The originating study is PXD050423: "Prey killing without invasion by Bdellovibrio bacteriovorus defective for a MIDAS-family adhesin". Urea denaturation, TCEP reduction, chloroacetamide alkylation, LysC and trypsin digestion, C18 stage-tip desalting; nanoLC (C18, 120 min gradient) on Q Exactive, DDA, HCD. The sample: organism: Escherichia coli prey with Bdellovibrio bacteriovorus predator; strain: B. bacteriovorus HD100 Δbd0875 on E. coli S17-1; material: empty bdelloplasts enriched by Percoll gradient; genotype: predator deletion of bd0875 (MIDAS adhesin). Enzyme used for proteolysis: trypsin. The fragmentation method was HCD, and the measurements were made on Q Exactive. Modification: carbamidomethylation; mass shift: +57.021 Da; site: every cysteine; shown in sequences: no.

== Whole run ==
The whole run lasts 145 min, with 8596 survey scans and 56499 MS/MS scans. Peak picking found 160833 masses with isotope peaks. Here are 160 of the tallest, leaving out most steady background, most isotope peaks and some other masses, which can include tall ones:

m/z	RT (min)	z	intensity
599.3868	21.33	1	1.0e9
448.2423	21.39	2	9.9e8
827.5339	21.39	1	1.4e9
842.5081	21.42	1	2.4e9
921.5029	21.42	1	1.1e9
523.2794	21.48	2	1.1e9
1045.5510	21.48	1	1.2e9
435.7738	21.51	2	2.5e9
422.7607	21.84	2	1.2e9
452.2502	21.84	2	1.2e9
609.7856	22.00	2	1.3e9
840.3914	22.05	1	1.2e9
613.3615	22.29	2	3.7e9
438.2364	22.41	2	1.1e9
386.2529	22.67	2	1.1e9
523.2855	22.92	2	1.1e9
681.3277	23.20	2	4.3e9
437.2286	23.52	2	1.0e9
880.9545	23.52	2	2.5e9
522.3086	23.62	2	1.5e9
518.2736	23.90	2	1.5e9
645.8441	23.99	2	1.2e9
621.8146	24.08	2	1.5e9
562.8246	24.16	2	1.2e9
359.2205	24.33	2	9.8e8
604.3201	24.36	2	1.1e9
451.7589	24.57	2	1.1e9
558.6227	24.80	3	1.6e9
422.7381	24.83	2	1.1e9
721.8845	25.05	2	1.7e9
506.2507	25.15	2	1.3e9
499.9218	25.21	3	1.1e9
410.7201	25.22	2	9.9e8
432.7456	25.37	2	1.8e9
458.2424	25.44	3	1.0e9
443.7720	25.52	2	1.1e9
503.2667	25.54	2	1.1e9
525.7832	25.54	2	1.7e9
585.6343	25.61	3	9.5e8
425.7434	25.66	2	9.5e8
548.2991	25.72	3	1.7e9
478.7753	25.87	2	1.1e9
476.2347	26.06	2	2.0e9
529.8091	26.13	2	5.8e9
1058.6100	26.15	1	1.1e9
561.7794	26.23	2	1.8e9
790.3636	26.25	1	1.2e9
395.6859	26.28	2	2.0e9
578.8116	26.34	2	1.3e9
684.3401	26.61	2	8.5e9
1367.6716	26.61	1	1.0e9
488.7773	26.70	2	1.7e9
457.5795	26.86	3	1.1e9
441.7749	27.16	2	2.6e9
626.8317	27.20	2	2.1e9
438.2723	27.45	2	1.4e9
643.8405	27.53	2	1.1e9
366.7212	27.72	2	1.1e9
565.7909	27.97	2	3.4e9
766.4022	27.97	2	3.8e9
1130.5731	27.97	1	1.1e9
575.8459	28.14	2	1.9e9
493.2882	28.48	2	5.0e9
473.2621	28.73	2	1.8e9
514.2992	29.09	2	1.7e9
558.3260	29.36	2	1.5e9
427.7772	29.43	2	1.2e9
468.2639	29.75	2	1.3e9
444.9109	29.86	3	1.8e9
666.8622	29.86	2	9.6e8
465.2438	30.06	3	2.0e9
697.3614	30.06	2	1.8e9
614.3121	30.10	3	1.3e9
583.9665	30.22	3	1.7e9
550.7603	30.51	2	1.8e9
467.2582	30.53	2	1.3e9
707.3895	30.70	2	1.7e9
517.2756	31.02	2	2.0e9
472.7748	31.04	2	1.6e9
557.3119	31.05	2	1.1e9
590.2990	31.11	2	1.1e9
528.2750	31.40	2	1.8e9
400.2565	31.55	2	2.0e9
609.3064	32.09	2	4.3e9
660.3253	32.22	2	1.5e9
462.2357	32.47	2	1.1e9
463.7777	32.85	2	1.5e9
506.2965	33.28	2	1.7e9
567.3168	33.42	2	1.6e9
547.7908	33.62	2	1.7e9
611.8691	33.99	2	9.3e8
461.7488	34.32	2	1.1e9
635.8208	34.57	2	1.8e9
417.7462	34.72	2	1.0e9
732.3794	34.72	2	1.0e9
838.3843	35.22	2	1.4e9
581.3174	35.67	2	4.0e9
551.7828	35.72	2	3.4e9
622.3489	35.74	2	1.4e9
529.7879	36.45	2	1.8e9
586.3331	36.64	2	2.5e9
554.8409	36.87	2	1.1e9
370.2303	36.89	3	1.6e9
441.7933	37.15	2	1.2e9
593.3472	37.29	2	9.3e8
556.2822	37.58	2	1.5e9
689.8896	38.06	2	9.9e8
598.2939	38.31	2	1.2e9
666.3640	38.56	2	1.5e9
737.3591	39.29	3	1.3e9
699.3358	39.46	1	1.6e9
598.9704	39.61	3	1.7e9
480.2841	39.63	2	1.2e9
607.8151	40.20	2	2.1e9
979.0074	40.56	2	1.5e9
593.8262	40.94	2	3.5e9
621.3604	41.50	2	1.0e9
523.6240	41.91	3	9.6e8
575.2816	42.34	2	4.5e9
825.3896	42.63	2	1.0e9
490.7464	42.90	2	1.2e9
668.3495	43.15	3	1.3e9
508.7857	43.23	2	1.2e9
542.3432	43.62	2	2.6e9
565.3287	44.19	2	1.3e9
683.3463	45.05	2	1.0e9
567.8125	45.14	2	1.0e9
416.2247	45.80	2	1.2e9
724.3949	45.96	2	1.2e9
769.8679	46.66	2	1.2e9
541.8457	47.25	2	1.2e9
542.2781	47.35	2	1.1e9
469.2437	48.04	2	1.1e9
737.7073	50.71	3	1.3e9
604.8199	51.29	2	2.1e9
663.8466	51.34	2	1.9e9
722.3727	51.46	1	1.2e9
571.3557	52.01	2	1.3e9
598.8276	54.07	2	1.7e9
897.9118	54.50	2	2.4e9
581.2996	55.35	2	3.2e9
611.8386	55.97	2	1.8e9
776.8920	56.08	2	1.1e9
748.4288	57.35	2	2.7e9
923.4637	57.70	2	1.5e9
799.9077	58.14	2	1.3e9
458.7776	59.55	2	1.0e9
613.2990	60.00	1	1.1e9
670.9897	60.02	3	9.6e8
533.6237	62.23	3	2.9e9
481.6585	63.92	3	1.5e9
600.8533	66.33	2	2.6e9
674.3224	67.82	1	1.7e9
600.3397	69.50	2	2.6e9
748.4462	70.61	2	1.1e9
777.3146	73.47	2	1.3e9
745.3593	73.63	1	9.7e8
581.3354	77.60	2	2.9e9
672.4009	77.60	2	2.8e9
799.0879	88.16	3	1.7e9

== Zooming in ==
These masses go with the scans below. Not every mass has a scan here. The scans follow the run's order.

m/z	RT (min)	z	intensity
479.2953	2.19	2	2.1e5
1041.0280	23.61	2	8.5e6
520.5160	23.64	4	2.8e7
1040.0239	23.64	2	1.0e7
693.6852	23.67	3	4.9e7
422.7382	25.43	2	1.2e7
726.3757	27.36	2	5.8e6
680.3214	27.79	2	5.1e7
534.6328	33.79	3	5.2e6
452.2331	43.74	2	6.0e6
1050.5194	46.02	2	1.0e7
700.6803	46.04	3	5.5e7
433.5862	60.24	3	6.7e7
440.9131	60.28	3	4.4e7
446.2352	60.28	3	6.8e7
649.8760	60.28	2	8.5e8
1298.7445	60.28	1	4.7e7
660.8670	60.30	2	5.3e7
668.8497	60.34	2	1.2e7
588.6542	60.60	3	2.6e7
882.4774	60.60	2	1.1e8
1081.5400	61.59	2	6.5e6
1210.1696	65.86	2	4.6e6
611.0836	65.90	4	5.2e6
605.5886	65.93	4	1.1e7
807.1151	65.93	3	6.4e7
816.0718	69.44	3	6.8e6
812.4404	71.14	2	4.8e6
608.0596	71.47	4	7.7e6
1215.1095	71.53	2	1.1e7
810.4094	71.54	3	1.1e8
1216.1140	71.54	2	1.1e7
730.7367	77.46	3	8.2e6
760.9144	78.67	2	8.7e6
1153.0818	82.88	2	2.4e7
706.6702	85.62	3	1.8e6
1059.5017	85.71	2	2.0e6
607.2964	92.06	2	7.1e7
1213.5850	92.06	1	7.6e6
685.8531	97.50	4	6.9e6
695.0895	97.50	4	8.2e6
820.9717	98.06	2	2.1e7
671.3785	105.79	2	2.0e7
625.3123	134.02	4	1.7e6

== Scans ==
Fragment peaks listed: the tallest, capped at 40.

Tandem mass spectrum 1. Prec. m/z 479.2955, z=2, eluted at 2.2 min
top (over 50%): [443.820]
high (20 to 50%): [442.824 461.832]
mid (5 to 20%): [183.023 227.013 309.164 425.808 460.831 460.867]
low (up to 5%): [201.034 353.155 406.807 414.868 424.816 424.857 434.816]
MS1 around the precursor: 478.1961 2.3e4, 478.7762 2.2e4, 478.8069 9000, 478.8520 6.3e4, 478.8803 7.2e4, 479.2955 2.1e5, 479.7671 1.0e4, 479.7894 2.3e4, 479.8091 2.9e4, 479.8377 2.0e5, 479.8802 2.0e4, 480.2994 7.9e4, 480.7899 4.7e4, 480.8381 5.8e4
Peaks accounted for: none
Ranking: unknown

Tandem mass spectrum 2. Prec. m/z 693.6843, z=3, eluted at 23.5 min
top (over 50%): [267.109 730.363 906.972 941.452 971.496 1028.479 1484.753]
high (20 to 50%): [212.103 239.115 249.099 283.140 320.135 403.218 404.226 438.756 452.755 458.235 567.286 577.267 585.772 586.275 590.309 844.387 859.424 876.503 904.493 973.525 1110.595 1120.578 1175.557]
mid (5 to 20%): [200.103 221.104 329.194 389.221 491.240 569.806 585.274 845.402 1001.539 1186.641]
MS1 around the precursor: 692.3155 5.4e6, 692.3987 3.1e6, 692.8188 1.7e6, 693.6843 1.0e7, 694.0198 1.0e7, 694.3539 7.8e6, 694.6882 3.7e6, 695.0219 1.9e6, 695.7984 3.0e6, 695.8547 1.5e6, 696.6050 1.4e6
Peaks accounted for:
mz,ion
404.226,y3
567.286,y4
730.363,y5
844.387,y6
941.452,y7
1028.479,y8
1175.557,y9
1484.753,y12
906.972,y15^2
971.496,y16^2
267.109,b2
403.218,b7^2
904.493,b8
452.755,b8^2
569.806,b10^2
249.099,b2-H2O
320.135,b3-H2O
1120.578,b10-H2O
239.115,a2
876.503,a8
212.103,internal PN
329.194,internal ATR
458.235,internal EATR
Ranking:
1. HEATRPLVFSPNYYQTR 0.99

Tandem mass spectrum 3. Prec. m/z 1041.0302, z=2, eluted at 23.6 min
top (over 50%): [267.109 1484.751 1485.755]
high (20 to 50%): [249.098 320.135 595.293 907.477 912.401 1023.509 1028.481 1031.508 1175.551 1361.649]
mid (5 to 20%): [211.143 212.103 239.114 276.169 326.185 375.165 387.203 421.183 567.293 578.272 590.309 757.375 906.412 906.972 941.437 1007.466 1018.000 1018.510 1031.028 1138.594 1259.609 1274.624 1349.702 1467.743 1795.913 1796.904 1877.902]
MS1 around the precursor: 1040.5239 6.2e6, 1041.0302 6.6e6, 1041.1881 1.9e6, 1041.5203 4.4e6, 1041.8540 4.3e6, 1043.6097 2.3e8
Peaks accounted for:
mz,ion
276.169,y2
567.293,y4
941.437,y7
1028.481,y8
1175.551,y9
1274.624,y10
1484.751,y12
906.972,y15^2
267.109,b2
595.293,b5
1138.594,b10
1349.702,b12
387.203,y3-NH3
1467.743,y12-NH3
1795.913,y15-NH3
249.098,b2-H2O
320.135,b3-H2O
421.183,b4-H2O
578.272,b5-NH3
239.114,a2
1031.028,p-H2O^2
1031.508,p-NH3^2
211.143,internal PL
212.103,internal PN
375.165,internal PNY
907.477,y15^2 isotope
1485.755,y12 isotope
1796.904,y15-NH3 isotope
Ranking:
1. HEATRPLVFSPNYYQTR via the M+2 peak 0.99

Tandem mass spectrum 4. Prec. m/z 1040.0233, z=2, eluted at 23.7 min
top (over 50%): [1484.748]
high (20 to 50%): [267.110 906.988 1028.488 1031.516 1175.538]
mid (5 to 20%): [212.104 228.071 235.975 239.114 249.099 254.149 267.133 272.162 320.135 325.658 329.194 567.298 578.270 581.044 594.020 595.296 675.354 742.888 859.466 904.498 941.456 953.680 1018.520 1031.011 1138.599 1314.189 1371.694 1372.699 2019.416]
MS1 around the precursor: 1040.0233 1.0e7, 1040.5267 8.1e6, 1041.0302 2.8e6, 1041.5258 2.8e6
The same neutral mass as scan 2, at another charge and at about the same time. Shared peaks include that scan's b2, b8, y4, y7, y8, y9, y12 and y15^2.
Peaks accounted for:
mz,ion
567.298,y4
941.456,y7
1028.488,y8
1175.538,y9
1484.748,y12
742.888,y12^2
906.988,y15^2
267.110,b2
595.296,b5
904.498,b8
1138.599,b10
675.354,b12^2
249.099,b2-H2O
320.135,b3-H2O
578.270,b5-NH3
239.114,a2
1031.011,p-H2O^2
1031.516,p-NH3^2
212.104,internal PN
329.194,internal ATR
Ranking:
1. HEATRPLVFSPNYYQTR 0.90

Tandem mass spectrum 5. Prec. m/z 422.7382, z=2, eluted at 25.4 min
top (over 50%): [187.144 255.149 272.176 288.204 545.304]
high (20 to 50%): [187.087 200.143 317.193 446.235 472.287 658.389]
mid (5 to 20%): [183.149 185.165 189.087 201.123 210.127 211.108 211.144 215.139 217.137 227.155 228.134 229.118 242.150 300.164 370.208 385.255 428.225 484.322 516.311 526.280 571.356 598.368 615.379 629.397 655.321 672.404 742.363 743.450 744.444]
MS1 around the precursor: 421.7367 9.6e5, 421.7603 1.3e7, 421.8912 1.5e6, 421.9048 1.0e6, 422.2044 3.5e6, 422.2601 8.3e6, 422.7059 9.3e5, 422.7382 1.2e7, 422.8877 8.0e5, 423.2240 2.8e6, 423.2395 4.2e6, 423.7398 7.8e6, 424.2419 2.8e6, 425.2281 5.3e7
Peaks accounted for:
mz,ion
317.193,y3
446.235,y4
545.304,y5
658.389,y6
300.164,y3-NH3
428.225,y4-H2O
272.176,a2
Ranking:
1. WIVEAAR 0.99

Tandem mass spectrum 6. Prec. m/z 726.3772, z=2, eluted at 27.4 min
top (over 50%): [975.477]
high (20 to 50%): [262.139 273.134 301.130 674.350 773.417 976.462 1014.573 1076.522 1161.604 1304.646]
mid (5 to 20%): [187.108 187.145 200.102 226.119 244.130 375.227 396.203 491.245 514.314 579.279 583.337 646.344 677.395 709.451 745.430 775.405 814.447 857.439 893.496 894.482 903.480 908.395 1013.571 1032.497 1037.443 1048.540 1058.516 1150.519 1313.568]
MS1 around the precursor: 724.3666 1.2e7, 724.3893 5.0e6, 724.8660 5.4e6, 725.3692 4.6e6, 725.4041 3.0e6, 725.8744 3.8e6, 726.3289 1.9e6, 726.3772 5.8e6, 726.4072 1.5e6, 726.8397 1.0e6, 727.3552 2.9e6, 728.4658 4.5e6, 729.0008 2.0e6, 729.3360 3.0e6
Peaks accounted for:
mz,ion
262.139,y2
375.227,y3
514.314,b4
674.350,b5
773.417,b6
975.477,b8
1076.522,b9
1304.646,b11
244.130,y2-H2O
1032.497,y9-H2O
1058.516,b9-H2O
187.108,internal VS
Ranking:
1. RIMLCVSDTIDK via the M+1 peak 0.99

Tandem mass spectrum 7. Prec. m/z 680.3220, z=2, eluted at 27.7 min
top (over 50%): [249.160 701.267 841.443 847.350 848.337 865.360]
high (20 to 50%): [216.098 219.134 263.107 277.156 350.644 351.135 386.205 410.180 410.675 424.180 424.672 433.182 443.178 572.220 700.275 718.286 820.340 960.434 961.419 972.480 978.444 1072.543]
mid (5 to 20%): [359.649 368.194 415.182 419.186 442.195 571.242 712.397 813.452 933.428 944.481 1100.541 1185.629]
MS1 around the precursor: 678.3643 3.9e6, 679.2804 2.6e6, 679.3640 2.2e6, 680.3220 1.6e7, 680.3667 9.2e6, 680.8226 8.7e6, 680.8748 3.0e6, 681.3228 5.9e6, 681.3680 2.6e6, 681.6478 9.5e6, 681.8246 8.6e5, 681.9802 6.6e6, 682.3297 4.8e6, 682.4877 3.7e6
Peaks accounted for:
mz,ion
219.134,y2
718.286,b6
359.649,b6^2
865.360,b7
433.182,b7^2
978.444,b8
442.195,b4-H2O
443.178,b4-NH3
571.242,b5-H2O
572.220,b5-NH3
700.275,b6-H2O
701.267,b6-NH3
350.644,b6-H2O^2
351.135,b6-NH3^2
847.350,b7-H2O
848.337,b7-NH3
424.180,b7-H2O^2
424.672,b7-NH3^2
960.434,b8-H2O
961.419,b8-NH3
249.160,internal IY-CO
277.156,internal IY
Ranking:
1. QHGHEEFIYLS 0.80

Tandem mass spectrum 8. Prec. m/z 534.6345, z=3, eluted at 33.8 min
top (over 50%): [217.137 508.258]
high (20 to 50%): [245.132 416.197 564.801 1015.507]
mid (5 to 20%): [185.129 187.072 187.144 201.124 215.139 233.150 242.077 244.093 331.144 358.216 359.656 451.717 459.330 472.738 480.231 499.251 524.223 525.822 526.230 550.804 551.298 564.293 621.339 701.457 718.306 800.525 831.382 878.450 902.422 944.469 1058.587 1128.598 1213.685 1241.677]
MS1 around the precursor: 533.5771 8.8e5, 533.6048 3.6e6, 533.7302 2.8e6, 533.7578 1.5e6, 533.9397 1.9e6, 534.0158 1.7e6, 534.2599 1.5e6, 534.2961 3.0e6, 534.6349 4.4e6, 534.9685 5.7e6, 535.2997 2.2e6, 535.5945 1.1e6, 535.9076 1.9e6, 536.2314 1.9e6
Peaks accounted for:
mz,ion
233.150,y2
185.129,b2
1015.507,b9
508.258,b9^2
1128.598,b10
564.801,b10^2
1241.677,b11
621.339,b11^2
215.139,y2-H2O
499.251,b9-H2O^2
1213.685,a11
524.223,internal HRDD
Ranking:
1. IALGHHRDDILQTL 0.65

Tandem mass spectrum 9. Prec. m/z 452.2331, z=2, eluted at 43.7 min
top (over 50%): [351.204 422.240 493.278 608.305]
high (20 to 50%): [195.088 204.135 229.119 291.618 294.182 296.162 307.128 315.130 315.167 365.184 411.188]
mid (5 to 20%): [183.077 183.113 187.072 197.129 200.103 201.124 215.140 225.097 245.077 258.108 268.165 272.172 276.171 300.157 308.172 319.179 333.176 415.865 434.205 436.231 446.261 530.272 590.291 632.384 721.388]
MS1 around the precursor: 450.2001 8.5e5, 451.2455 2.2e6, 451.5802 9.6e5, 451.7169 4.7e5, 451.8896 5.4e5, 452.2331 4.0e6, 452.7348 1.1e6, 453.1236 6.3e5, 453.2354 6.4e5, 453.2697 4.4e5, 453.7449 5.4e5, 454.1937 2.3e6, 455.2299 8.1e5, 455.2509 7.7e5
Peaks accounted for:
mz,ion
294.182,y2
351.204,y3
422.240,y4
493.278,y5
608.305,y6
721.388,y7
183.077,b2
296.162,b3
411.188,b4
276.171,y2-H2O
590.291,y6-H2O
268.165,a3
187.072,internal DA
200.103,internal AAG
201.124,internal LD-CO
229.119,internal LD
258.108,internal DAA
300.157,internal ALD
315.130,internal DAAG
Ranking:
1. [-17.0265]-QALDAAGFK 0.99

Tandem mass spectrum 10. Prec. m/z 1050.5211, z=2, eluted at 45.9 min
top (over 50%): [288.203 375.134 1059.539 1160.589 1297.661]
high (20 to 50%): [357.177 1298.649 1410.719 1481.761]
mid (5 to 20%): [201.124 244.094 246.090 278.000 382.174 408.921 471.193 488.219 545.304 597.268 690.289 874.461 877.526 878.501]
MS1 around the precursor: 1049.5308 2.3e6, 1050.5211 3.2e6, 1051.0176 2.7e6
Peaks accounted for:
mz,ion
545.304,y4
874.461,y7
1059.539,y9
1160.589,y10
1297.661,y11
1410.719,y12
1481.761,y13
246.090,b2
375.134,b3
488.219,b4
690.289,b6
471.193,b4-NH3
201.124,internal SL
244.094,internal NE
357.177,internal NEL
Ranking:
1. MNELMALHTGQSLEQIER 0.99

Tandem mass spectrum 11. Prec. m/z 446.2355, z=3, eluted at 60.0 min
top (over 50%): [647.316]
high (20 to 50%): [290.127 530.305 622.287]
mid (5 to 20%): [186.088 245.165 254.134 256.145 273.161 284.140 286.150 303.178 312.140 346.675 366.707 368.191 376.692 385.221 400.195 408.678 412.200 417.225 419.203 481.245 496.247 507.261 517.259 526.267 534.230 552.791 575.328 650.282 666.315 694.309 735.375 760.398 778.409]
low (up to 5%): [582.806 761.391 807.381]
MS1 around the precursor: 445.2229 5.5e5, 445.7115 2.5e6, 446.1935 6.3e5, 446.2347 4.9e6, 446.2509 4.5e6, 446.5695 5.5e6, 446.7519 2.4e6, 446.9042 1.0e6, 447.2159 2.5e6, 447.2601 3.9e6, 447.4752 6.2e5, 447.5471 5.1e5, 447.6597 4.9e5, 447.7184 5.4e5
Peaks accounted for:
mz,ion
303.178,y2
417.225,y3
530.305,y4
526.267,y9^2
582.806,y10^2
694.309,b7
286.150,y2-NH3
400.195,y3-NH3
517.259,y9-H2O^2
666.315,a7
Ranking:
1. TALAIDAIINQR with a calcium ion in place of two protons (+37.947 Da); the site is not settled 0.90

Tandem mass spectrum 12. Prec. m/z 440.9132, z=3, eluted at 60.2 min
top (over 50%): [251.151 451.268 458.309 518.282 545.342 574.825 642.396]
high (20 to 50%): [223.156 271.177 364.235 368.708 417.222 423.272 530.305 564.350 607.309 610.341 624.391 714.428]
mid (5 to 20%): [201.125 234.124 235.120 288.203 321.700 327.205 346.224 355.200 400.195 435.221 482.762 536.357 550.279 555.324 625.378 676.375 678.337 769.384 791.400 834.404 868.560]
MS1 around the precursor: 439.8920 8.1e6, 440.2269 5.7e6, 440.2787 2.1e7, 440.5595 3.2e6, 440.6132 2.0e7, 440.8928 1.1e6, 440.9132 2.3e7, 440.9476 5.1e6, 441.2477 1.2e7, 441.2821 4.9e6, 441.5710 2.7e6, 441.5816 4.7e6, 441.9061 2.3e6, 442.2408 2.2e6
Against scan 11, the neutral mass is about 15.97 Da lighter. Shared peaks include that scan's y3 and y4. Shifted by that mass, divided by the ion's charge: that scan's b7 to 678.337, y9^2 to 518.282, y10^2 to 574.825.
Peaks accounted for:
mz,ion
417.222,y3
530.305,y4
714.428,y6
482.762,y8^2
518.282,y9^2
574.825,y10^2
610.341,y11^2
607.309,b6
678.337,b7
400.195,y3-NH3
834.404,y7-NH3
435.221,internal LAID[+21.9819]
Ranking:
1. TALAIDAIINQR with a sodium ion in place of a proton (+21.982 Da); the site is not settled 0.90

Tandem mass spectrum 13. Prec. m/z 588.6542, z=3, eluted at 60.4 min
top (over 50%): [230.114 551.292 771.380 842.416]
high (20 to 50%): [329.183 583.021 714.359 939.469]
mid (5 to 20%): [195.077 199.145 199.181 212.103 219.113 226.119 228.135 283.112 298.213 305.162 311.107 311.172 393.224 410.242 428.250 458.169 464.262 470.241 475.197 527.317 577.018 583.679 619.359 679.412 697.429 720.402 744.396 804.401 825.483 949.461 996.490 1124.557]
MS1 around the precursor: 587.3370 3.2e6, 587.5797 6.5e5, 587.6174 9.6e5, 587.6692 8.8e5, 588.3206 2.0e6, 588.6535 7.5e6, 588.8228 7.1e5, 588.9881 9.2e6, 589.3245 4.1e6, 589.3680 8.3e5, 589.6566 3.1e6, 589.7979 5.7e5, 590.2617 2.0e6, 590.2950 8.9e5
Peaks accounted for:
mz,ion
393.224,y3
464.262,y4
551.292,y5
714.359,y6
771.380,y7
842.416,y8
939.469,y9
470.241,y9^2
996.490,y10
1124.557,y12
230.114,b2
329.183,b3
428.250,b4
527.317,b5
697.429,b7
825.483,b9
305.162,y2-NH3
212.103,b2-H2O
311.172,b3-H2O
410.242,b4-H2O
679.412,b7-H2O
199.145,internal VV
219.113,internal AF
226.119,internal AGP
228.135,internal QV
298.213,internal VVV
Ranking:
1. TQVVVLGAGPAGYSAAFR 0.99

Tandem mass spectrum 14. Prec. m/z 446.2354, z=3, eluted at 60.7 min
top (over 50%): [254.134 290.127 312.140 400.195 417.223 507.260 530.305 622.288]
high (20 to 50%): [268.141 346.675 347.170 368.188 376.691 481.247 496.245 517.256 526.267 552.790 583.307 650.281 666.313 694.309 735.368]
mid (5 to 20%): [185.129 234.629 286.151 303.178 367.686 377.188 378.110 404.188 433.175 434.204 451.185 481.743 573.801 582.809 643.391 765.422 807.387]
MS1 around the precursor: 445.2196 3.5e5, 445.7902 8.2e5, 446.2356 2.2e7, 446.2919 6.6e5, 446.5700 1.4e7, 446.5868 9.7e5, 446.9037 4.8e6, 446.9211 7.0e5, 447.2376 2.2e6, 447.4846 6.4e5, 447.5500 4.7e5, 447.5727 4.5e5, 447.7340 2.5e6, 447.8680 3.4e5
Same precursor as scan 11. Shared peaks include that scan's b7, y2, y3, y4, y9^2 and y10^2.
Peaks accounted for:
mz,ion
303.178,y2
417.223,y3
530.305,y4
643.391,y5
434.204,y7^2
526.267,y9^2
582.809,y10^2
694.309,b7
807.387,b8
286.151,y2-NH3
400.195,y3-NH3
481.743,y8-H2O^2
517.256,y9-H2O^2
573.801,y10-H2O^2
666.313,a7
451.185,internal LAID[+37.9469]
Ranking:
1. TALAIDAIINQR with a calcium ion in place of two protons (+37.947 Da) (unlocalised) 0.90

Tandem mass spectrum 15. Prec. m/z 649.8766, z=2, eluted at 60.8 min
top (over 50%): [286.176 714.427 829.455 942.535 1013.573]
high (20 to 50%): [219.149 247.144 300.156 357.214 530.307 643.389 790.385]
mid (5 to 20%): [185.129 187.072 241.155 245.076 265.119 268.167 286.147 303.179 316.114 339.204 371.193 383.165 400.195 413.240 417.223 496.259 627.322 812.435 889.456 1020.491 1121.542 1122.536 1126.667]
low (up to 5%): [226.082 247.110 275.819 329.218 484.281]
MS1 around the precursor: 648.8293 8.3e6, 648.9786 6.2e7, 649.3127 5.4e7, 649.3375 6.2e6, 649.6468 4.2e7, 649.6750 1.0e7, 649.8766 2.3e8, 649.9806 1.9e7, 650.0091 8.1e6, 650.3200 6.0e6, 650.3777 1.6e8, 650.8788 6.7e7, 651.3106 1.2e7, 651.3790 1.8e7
Compared with scan 12, the neutral mass is about 21.98 Da lighter. The peaks in common include that scan's y3, y4 and y6.
Peaks accounted for:
mz,ion
303.179,y2
417.223,y3
530.307,y4
643.389,y5
714.427,y6
829.455,y7
942.535,y8
1013.573,y9
1126.667,y10
286.176,b3
357.214,b4
400.195,y3-NH3
812.435,y7-NH3
268.167,b3-H2O
339.204,b4-H2O
329.218,a4
185.129,internal AL
187.072,internal DA
300.156,internal AID
371.193,internal AIDA
413.240,internal LAID
Ranking:
1. TALAIDAIINQR 0.99

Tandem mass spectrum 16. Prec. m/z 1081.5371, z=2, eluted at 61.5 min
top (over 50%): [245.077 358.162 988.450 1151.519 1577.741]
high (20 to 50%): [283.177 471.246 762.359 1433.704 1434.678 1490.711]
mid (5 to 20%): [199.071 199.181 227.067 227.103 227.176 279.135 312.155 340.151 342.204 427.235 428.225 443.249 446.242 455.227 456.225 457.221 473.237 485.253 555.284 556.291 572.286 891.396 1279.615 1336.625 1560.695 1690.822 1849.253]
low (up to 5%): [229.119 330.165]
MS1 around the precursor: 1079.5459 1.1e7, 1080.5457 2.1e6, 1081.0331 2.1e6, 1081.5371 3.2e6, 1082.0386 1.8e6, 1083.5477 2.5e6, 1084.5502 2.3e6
Peaks accounted for:
mz,ion
485.253,y3
762.359,y5
891.396,y6
988.450,y7
1151.519,y8
1279.615,y9
1336.625,y10
1490.711,y12
1577.741,y13
1690.822,y14
245.077,b2
358.162,b3
471.246,b4
227.067,b2-H2O
340.151,b3-H2O
330.165,a3
443.249,a4
199.181,internal LL-CO
227.103,internal PE
227.176,internal LL
229.119,internal DL
283.177,internal PGK
342.204,internal DLL
446.242,internal PGKY
Ranking:
1. EDLLISGPGKYPEYNFYR via the M+1 peak 0.99

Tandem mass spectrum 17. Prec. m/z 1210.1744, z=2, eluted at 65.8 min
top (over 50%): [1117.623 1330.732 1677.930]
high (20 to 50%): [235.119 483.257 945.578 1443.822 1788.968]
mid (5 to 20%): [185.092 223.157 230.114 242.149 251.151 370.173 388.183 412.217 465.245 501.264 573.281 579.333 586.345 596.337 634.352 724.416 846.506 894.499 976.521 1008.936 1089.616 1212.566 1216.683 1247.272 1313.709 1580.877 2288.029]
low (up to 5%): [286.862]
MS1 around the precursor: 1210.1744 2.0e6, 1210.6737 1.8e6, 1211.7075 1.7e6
Peaks accounted for:
mz,ion
634.352,y6
846.506,y8
945.578,y9
1117.623,y11
1216.683,y12
1330.732,y13
1443.822,y14
1580.877,y15
1677.930,y16
501.264,b6
976.521,b10
1089.616,b11
1313.709,y13-NH3
1788.968,y17-NH3
894.499,y17-H2O^2
412.217,b5-H2O
483.257,b6-H2O
596.337,b7-H2O
223.157,internal HI-CO
230.114,internal TGA
235.119,internal PH
242.149,internal IQ
251.151,internal HI
Ranking:
1. IGTTGAIQPHINVGDVLVTTASVR 0.90

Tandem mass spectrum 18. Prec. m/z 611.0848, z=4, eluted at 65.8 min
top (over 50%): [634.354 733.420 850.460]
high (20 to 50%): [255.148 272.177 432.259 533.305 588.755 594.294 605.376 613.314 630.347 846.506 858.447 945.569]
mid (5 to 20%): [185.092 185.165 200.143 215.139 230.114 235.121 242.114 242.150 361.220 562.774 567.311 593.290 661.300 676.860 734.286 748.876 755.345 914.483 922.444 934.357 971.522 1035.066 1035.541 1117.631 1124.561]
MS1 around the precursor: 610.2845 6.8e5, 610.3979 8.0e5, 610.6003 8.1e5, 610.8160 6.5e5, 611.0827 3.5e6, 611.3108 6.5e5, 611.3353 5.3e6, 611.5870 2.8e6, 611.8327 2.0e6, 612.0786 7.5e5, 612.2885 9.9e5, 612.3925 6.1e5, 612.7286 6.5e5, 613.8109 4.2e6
Peaks accounted for: none
Ranking: no confident match

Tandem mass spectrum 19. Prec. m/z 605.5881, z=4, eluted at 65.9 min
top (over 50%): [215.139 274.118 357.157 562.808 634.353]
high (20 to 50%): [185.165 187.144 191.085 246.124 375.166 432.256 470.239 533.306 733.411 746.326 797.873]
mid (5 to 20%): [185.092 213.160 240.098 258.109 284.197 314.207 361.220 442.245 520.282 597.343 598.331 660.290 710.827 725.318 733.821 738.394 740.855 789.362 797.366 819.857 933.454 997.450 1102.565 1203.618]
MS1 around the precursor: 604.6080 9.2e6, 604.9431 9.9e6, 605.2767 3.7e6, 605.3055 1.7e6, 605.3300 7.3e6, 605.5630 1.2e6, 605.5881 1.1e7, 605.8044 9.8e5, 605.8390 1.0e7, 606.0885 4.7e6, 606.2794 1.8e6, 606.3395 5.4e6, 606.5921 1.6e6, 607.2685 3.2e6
Peaks accounted for:
mz,ion
361.220,y3
432.256,y4
533.306,y5
634.353,y6
314.207,internal LVT
Ranking:
1. IGTTGAIQPHINVGDVLVTTASVR 0.60

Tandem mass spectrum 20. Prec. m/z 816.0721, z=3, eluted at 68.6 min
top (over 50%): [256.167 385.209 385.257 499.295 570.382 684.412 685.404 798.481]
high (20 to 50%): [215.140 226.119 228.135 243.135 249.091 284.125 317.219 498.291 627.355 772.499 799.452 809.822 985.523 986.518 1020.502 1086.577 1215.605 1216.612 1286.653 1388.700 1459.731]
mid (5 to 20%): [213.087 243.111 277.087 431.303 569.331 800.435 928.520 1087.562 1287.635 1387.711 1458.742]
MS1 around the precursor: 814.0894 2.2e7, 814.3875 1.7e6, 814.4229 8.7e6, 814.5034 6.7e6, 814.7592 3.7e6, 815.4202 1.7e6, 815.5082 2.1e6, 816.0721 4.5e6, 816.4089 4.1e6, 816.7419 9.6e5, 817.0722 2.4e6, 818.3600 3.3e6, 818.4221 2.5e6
Peaks accounted for:
mz,ion
385.257,y3
570.382,y5
685.404,y6
800.435,y7
986.518,y8
1087.562,y9
1216.612,y10
1287.635,y11
1388.700,y12
1459.731,y13
277.087,b2
249.091,a2
Ranking:
1. M[+15.9949]EQNLELLATAETWDN[+0.9840]GKPIR 0.40

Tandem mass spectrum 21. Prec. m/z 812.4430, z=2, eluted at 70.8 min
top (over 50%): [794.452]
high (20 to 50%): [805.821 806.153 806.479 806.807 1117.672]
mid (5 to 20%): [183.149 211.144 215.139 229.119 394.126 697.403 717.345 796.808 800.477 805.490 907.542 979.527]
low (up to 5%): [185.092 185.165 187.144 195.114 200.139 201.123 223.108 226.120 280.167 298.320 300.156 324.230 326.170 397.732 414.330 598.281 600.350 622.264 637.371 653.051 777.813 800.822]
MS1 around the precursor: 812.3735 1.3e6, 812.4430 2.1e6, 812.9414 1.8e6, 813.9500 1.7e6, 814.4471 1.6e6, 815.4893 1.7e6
Peaks accounted for:
mz,ion
600.350,y6
697.403,y7
794.452,y8
397.732,y8^2
907.542,y9
1117.672,y11
394.126,b3
717.345,b6
324.230,internal LPL
326.170,internal DLP
Ranking:
1. YDDLPLLPPPGTVAR 0.90

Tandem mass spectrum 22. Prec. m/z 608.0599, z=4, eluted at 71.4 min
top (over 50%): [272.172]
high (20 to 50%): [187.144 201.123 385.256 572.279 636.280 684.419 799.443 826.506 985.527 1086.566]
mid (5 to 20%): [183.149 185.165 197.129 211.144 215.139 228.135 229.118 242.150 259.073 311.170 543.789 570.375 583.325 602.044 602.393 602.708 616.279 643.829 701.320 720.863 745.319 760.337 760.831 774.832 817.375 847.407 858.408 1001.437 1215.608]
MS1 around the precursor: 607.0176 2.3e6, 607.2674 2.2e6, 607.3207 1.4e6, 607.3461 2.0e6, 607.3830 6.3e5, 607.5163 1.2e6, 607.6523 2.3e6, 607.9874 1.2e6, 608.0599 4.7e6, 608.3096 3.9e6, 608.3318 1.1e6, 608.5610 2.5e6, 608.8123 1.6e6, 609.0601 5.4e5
Peaks accounted for:
mz,ion
385.256,y3
570.375,y5
684.419,y6
799.443,y7
985.527,y8
1086.566,y9
543.789,y9^2
1215.608,y10
643.829,y11^2
616.279,b5
745.319,b6
858.408,b7
720.863,y13-H2O^2
Ranking:
1. MEQNLELLATAETWDNGKPIR 0.99

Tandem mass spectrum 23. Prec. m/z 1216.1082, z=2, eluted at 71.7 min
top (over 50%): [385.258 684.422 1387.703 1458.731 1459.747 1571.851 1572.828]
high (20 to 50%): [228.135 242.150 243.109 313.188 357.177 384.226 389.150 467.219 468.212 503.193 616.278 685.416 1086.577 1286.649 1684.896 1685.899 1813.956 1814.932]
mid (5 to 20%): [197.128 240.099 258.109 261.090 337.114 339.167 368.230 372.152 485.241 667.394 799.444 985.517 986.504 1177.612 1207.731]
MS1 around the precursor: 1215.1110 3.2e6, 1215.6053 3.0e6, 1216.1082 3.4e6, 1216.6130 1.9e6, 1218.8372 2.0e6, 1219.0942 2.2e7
Peaks accounted for:
mz,ion
385.258,y3
684.422,y6
799.444,y7
985.517,y8
1086.577,y9
1286.649,y11
1387.703,y12
1458.731,y13
1684.896,y15
1813.956,y16
261.090,b2
389.150,b3
503.193,b4
616.278,b5
368.230,y3-NH3
667.394,y6-NH3
228.135,internal NL
240.099,internal EQ-H2O
243.109,internal QN
258.109,internal EQ
339.167,internal NLE-H2O
357.177,internal NLE
372.152,internal EQN
1685.899,y15 isotope
Ranking:
1. MEQNLELLATAETWDNGKPIR via the M+2 peak 0.99

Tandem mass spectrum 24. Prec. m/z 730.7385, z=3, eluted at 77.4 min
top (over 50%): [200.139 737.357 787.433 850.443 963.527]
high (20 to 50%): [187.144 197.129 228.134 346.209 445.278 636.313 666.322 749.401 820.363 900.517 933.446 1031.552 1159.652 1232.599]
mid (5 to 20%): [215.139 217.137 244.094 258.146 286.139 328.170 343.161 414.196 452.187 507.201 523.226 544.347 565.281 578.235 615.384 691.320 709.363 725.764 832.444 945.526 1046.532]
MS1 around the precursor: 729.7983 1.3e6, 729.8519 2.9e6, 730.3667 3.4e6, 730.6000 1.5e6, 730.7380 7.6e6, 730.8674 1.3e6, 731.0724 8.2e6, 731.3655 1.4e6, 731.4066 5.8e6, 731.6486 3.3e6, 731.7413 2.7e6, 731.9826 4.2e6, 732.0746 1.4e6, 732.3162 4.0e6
Peaks accounted for:
mz,ion
346.209,y3
445.278,y4
544.347,y5
615.384,y6
787.433,y8
900.517,y9
1031.552,y10
215.139,b2
666.322,b7
737.357,b8
850.443,b9
963.527,b10
1159.652,b12
258.146,y2-NH3
197.129,b2-H2O
945.526,b10-H2O
187.144,a2
709.363,a8
244.094,internal GAD
286.139,internal LGD
328.170,internal PVM
343.161,internal GDAV
Ranking:
1. TLAGADHAIIPVMLGDAVVAQK 0.99

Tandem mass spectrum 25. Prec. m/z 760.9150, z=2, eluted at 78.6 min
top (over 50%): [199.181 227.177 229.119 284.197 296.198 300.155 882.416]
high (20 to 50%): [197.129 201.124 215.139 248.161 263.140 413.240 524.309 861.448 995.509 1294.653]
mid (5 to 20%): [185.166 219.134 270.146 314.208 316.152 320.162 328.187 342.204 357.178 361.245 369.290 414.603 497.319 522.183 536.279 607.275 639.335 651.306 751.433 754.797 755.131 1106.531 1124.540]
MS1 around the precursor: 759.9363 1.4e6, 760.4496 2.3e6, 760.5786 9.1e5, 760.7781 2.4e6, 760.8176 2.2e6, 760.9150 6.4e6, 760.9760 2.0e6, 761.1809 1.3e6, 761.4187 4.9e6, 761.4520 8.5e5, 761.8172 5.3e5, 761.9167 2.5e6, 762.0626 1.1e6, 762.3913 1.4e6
Peaks accounted for:
mz,ion
248.161,y2
361.245,y3
524.309,y4
639.335,y5
882.416,y8
995.509,y9
1124.540,y10
1294.653,y12
227.177,b2
284.197,b3
1106.531,y10-H2O
199.181,a2
197.129,internal IT-H2O
215.139,internal IT
300.155,internal GLE
357.178,internal IGAD
413.240,internal LGLE
Ranking:
1. ILGLEIGADDYITK 0.99

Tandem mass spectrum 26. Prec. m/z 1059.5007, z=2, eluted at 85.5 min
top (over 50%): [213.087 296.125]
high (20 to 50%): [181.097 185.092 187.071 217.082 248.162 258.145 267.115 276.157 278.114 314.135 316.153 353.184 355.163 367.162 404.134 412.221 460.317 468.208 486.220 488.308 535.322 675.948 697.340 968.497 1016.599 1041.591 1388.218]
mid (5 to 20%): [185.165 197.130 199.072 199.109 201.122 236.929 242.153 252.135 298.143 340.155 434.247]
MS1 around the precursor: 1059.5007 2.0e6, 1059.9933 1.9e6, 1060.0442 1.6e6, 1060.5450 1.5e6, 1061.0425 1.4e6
Peaks accounted for:
mz,ion
276.157,y2
488.308,y4
968.497,y8
213.087,b2
314.135,b3
486.220,b5
258.145,y2-H2O
296.125,b3-H2O
367.162,b4-H2O
468.208,b5-H2O
185.092,a2
181.097,internal PT-H2O
199.072,internal SE-H2O
199.109,internal PT
217.082,internal SE
298.143,internal SEV-H2O
316.153,internal SEV
Ranking:
1. DPTATMYEQLTYSEVLEK 0.90

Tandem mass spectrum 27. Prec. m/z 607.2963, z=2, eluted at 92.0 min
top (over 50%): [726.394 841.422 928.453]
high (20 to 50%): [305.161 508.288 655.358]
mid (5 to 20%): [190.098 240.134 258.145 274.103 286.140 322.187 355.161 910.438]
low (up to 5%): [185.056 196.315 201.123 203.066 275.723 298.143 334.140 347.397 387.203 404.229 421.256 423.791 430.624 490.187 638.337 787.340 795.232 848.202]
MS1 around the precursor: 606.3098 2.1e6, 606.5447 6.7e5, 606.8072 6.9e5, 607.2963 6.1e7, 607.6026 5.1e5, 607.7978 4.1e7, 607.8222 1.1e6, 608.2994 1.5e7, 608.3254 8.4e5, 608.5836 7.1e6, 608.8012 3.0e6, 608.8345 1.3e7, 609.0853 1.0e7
Peaks accounted for:
mz,ion
322.187,y2
421.256,y3
508.288,y4
655.358,y5
726.394,y6
841.422,y7
928.453,y8
286.140,b3
305.161,y2-NH3
404.229,y3-NH3
910.438,y8-H2O
355.161,b4-H2O
258.145,a3
185.056,internal SD-H2O
201.123,internal LS
203.066,internal SD
274.103,internal SDA
334.140,internal DAF
Ranking:
1. DGLSDAFSVFR 0.99

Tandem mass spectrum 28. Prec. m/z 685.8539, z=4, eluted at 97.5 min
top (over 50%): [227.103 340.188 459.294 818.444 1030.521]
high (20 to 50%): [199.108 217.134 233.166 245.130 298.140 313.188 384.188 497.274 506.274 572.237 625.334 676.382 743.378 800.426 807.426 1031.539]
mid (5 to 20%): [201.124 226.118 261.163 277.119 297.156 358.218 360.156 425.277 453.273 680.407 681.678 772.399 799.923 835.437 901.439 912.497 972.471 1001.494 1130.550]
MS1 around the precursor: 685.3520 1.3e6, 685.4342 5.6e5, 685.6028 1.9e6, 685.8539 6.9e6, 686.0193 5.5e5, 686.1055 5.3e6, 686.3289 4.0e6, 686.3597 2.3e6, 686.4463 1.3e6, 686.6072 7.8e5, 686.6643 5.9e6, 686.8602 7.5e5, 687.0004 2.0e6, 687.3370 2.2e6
Peaks accounted for:
mz,ion
459.294,y4
818.444,y7
1030.521,y9
384.188,b5
497.274,b6
625.334,b7
772.399,b8
901.439,b9
972.471,b10
800.426,y7-H2O
226.118,internal PAG
297.156,internal PAGA
298.140,internal APE
313.188,internal AIQ
340.188,internal PEI
360.156,internal DPF
453.273,internal PEII
572.237,internal PDPFD
Ranking:
1. SPAGAIQFEAVDAPEIIPDPFDPSKK via the M+1 peak 0.90

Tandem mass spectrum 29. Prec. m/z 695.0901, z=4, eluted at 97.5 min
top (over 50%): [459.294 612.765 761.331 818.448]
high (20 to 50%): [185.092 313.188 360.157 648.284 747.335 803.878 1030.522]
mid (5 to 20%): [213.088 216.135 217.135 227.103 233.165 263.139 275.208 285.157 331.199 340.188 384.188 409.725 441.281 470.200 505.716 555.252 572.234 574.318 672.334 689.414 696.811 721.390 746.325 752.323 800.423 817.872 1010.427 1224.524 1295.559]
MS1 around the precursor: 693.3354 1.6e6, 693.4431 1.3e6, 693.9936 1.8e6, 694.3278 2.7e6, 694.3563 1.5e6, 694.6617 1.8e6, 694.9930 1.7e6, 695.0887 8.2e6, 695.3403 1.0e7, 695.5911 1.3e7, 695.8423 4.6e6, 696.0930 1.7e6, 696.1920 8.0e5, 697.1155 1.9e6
Peaks accounted for:
mz,ion
275.208,y2
459.294,y4
574.318,y5
721.390,y6
818.448,y7
409.725,y7^2
1030.522,y9
185.092,b2
384.188,b5
1010.427,b10
1224.524,b12
1295.559,b13
441.281,y4-H2O
313.188,internal AIQ
340.188,internal PEI
360.157,internal DPF
572.234,internal PDPFD
672.334,internal PFDPSK
Ranking:
1. SPAGAIQFEAVDAPEIIPDPFDPSKK and a calcium ion in place of two protons (+37.947 Da), position not fixed by the fragments 0.40

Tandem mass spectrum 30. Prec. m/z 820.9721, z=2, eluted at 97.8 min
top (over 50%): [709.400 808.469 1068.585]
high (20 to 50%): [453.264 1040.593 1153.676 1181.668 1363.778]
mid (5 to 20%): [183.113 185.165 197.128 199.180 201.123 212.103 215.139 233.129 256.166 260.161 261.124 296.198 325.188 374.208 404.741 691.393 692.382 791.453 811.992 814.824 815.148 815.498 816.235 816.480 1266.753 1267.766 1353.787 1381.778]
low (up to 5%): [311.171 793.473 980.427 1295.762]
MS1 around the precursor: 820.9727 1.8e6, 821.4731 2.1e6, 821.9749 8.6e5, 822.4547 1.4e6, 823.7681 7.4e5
Peaks accounted for:
mz,ion
260.161,y2
709.400,b6
808.469,b7
404.741,b7^2
453.264,b8^2
1068.585,b9
1181.668,b10
1381.778,b12
691.393,b12^2
1363.778,b12-H2O
1040.593,a9
1153.676,a10
1353.787,a12
183.113,internal LS-H2O
197.128,internal VP
201.123,internal LS
233.129,internal PY-CO
261.124,internal PY
325.188,internal PQV
374.208,internal PYL
Ranking:
1. RPQVLDVPYLLSIQ 0.90

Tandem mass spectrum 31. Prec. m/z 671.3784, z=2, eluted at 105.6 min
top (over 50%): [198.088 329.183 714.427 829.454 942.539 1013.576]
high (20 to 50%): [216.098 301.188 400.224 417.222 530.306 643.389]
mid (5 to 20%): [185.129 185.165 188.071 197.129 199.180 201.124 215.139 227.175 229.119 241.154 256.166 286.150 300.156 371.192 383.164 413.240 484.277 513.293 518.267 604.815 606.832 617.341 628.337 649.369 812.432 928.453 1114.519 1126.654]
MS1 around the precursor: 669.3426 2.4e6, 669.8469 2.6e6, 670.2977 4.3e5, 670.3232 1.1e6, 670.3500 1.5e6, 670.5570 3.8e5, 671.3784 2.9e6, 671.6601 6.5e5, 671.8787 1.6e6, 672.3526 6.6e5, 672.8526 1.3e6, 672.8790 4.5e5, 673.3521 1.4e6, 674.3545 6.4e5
Against scan 15, the neutral mass is about 43.00 Da heavier. Recurring here: that scan's y3, y4, y5, y6, y7, y8, y9 and y10. Shifted by that mass: scan 15's b3 to 329.183, b4 to 400.224.
Peaks accounted for:
mz,ion
417.222,y3
530.306,y4
643.389,y5
714.427,y6
829.454,y7
942.539,y8
1013.576,y9
1126.654,y10
216.098,b2
329.183,b3
400.224,b4
628.337,b6
286.150,y2-NH3
812.432,y7-NH3
198.088,b2-H2O
301.188,a3
185.129,internal AL
199.180,internal II-CO
201.124,internal ID-CO
227.175,internal II
229.119,internal ID
256.166,internal ALA
300.156,internal AID
371.192,internal AIDA
413.240,internal LAID
Ranking:
1. [+43.0058]-TALAIDAIINQR 0.90

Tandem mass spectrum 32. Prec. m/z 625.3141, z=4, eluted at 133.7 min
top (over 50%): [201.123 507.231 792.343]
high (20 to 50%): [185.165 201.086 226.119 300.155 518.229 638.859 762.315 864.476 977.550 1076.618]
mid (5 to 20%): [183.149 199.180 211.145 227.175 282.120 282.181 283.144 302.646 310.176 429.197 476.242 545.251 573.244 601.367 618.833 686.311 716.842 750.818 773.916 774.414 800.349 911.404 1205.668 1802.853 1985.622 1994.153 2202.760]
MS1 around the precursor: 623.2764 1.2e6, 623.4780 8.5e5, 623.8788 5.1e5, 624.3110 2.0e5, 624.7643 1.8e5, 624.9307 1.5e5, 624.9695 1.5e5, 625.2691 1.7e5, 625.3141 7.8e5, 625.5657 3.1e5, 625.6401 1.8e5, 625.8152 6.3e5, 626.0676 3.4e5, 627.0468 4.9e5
Peaks accounted for:
mz,ion
864.476,y6
977.550,y7
1076.618,y8
1205.668,y9
638.859,y10^2
282.120,b3
507.231,b6
302.646,b7^2
792.343,b9
1802.853,b18-H2O
226.119,internal PGA
300.155,internal ADI
429.197,internal DIAE
Ranking:
1. SGHPGAPMGMADIAEVLWRDFLK 0.90

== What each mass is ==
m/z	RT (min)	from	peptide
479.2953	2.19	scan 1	unassigned
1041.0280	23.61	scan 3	HEATRPLVFSPNYYQTR via the M+2 peak
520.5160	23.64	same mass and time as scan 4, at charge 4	HEATRPLVFSPNYYQTR
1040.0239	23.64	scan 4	HEATRPLVFSPNYYQTR
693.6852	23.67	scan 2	HEATRPLVFSPNYYQTR
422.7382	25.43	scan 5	WIVEAAR
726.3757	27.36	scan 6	RIMLCVSDTIDK via the M+1 peak
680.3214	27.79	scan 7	QHGHEEFIYLS (uncertain)
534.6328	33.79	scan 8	IALGHHRDDILQTL (uncertain)
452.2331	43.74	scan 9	[-17.0265]-QALDAAGFK
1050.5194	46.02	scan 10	MNELMALHTGQSLEQIER
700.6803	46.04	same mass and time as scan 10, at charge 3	MNELMALHTGQSLEQIER
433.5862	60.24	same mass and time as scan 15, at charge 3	TALAIDAIINQR
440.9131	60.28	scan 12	TALAIDAIINQR + a sodium ion in place of a proton (+21.982 Da) (site open)
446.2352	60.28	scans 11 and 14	TALAIDAIINQR, carrying a calcium ion in place of two protons (+37.947 Da) at an undetermined site
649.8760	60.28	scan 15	TALAIDAIINQR
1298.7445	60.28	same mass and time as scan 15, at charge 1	TALAIDAIINQR
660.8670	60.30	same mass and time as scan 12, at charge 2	TALAIDAIINQR + a sodium ion in place of a proton (+21.982 Da) (site open)
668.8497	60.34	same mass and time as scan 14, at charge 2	TALAIDAIINQR + a calcium ion in place of two protons (+37.947 Da) (site open)
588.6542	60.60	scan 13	TQVVVLGAGPAGYSAAFR
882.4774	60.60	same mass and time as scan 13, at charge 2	TQVVVLGAGPAGYSAAFR
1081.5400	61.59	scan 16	EDLLISGPGKYPEYNFYR via the M+1 peak
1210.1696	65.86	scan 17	IGTTGAIQPHINVGDVLVTTASVR
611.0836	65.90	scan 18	unassigned
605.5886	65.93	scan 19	IGTTGAIQPHINVGDVLVTTASVR (uncertain)
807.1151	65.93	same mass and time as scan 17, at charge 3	IGTTGAIQPHINVGDVLVTTASVR
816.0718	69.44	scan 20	M[+15.9949]EQNLELLATAETWDN[+0.9840]GKPIR (only a guess)
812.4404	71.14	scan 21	YDDLPLLPPPGTVAR
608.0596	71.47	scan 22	MEQNLELLATAETWDNGKPIR
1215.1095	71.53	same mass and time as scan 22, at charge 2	MEQNLELLATAETWDNGKPIR
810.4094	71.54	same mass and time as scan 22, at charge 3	MEQNLELLATAETWDNGKPIR
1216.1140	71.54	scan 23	MEQNLELLATAETWDNGKPIR via the M+2 peak
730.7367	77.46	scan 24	TLAGADHAIIPVMLGDAVVAQK
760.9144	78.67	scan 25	ILGLEIGADDYITK
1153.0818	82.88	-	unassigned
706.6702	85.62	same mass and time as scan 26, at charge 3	DPTATMYEQLTYSEVLEK
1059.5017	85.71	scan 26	DPTATMYEQLTYSEVLEK
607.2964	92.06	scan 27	DGLSDAFSVFR
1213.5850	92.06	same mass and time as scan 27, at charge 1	DGLSDAFSVFR
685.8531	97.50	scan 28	SPAGAIQFEAVDAPEIIPDPFDPSKK via the M+1 peak
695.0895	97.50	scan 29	SPAGAIQFEAVDAPEIIPDPFDPSKK + a calcium ion in place of two protons (+37.947 Da) (site open) (only a guess)
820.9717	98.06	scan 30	RPQVLDVPYLLSIQ
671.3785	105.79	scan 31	[+43.0058]-TALAIDAIINQR
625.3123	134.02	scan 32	SGHPGAPMGMADIAEVLWRDFLK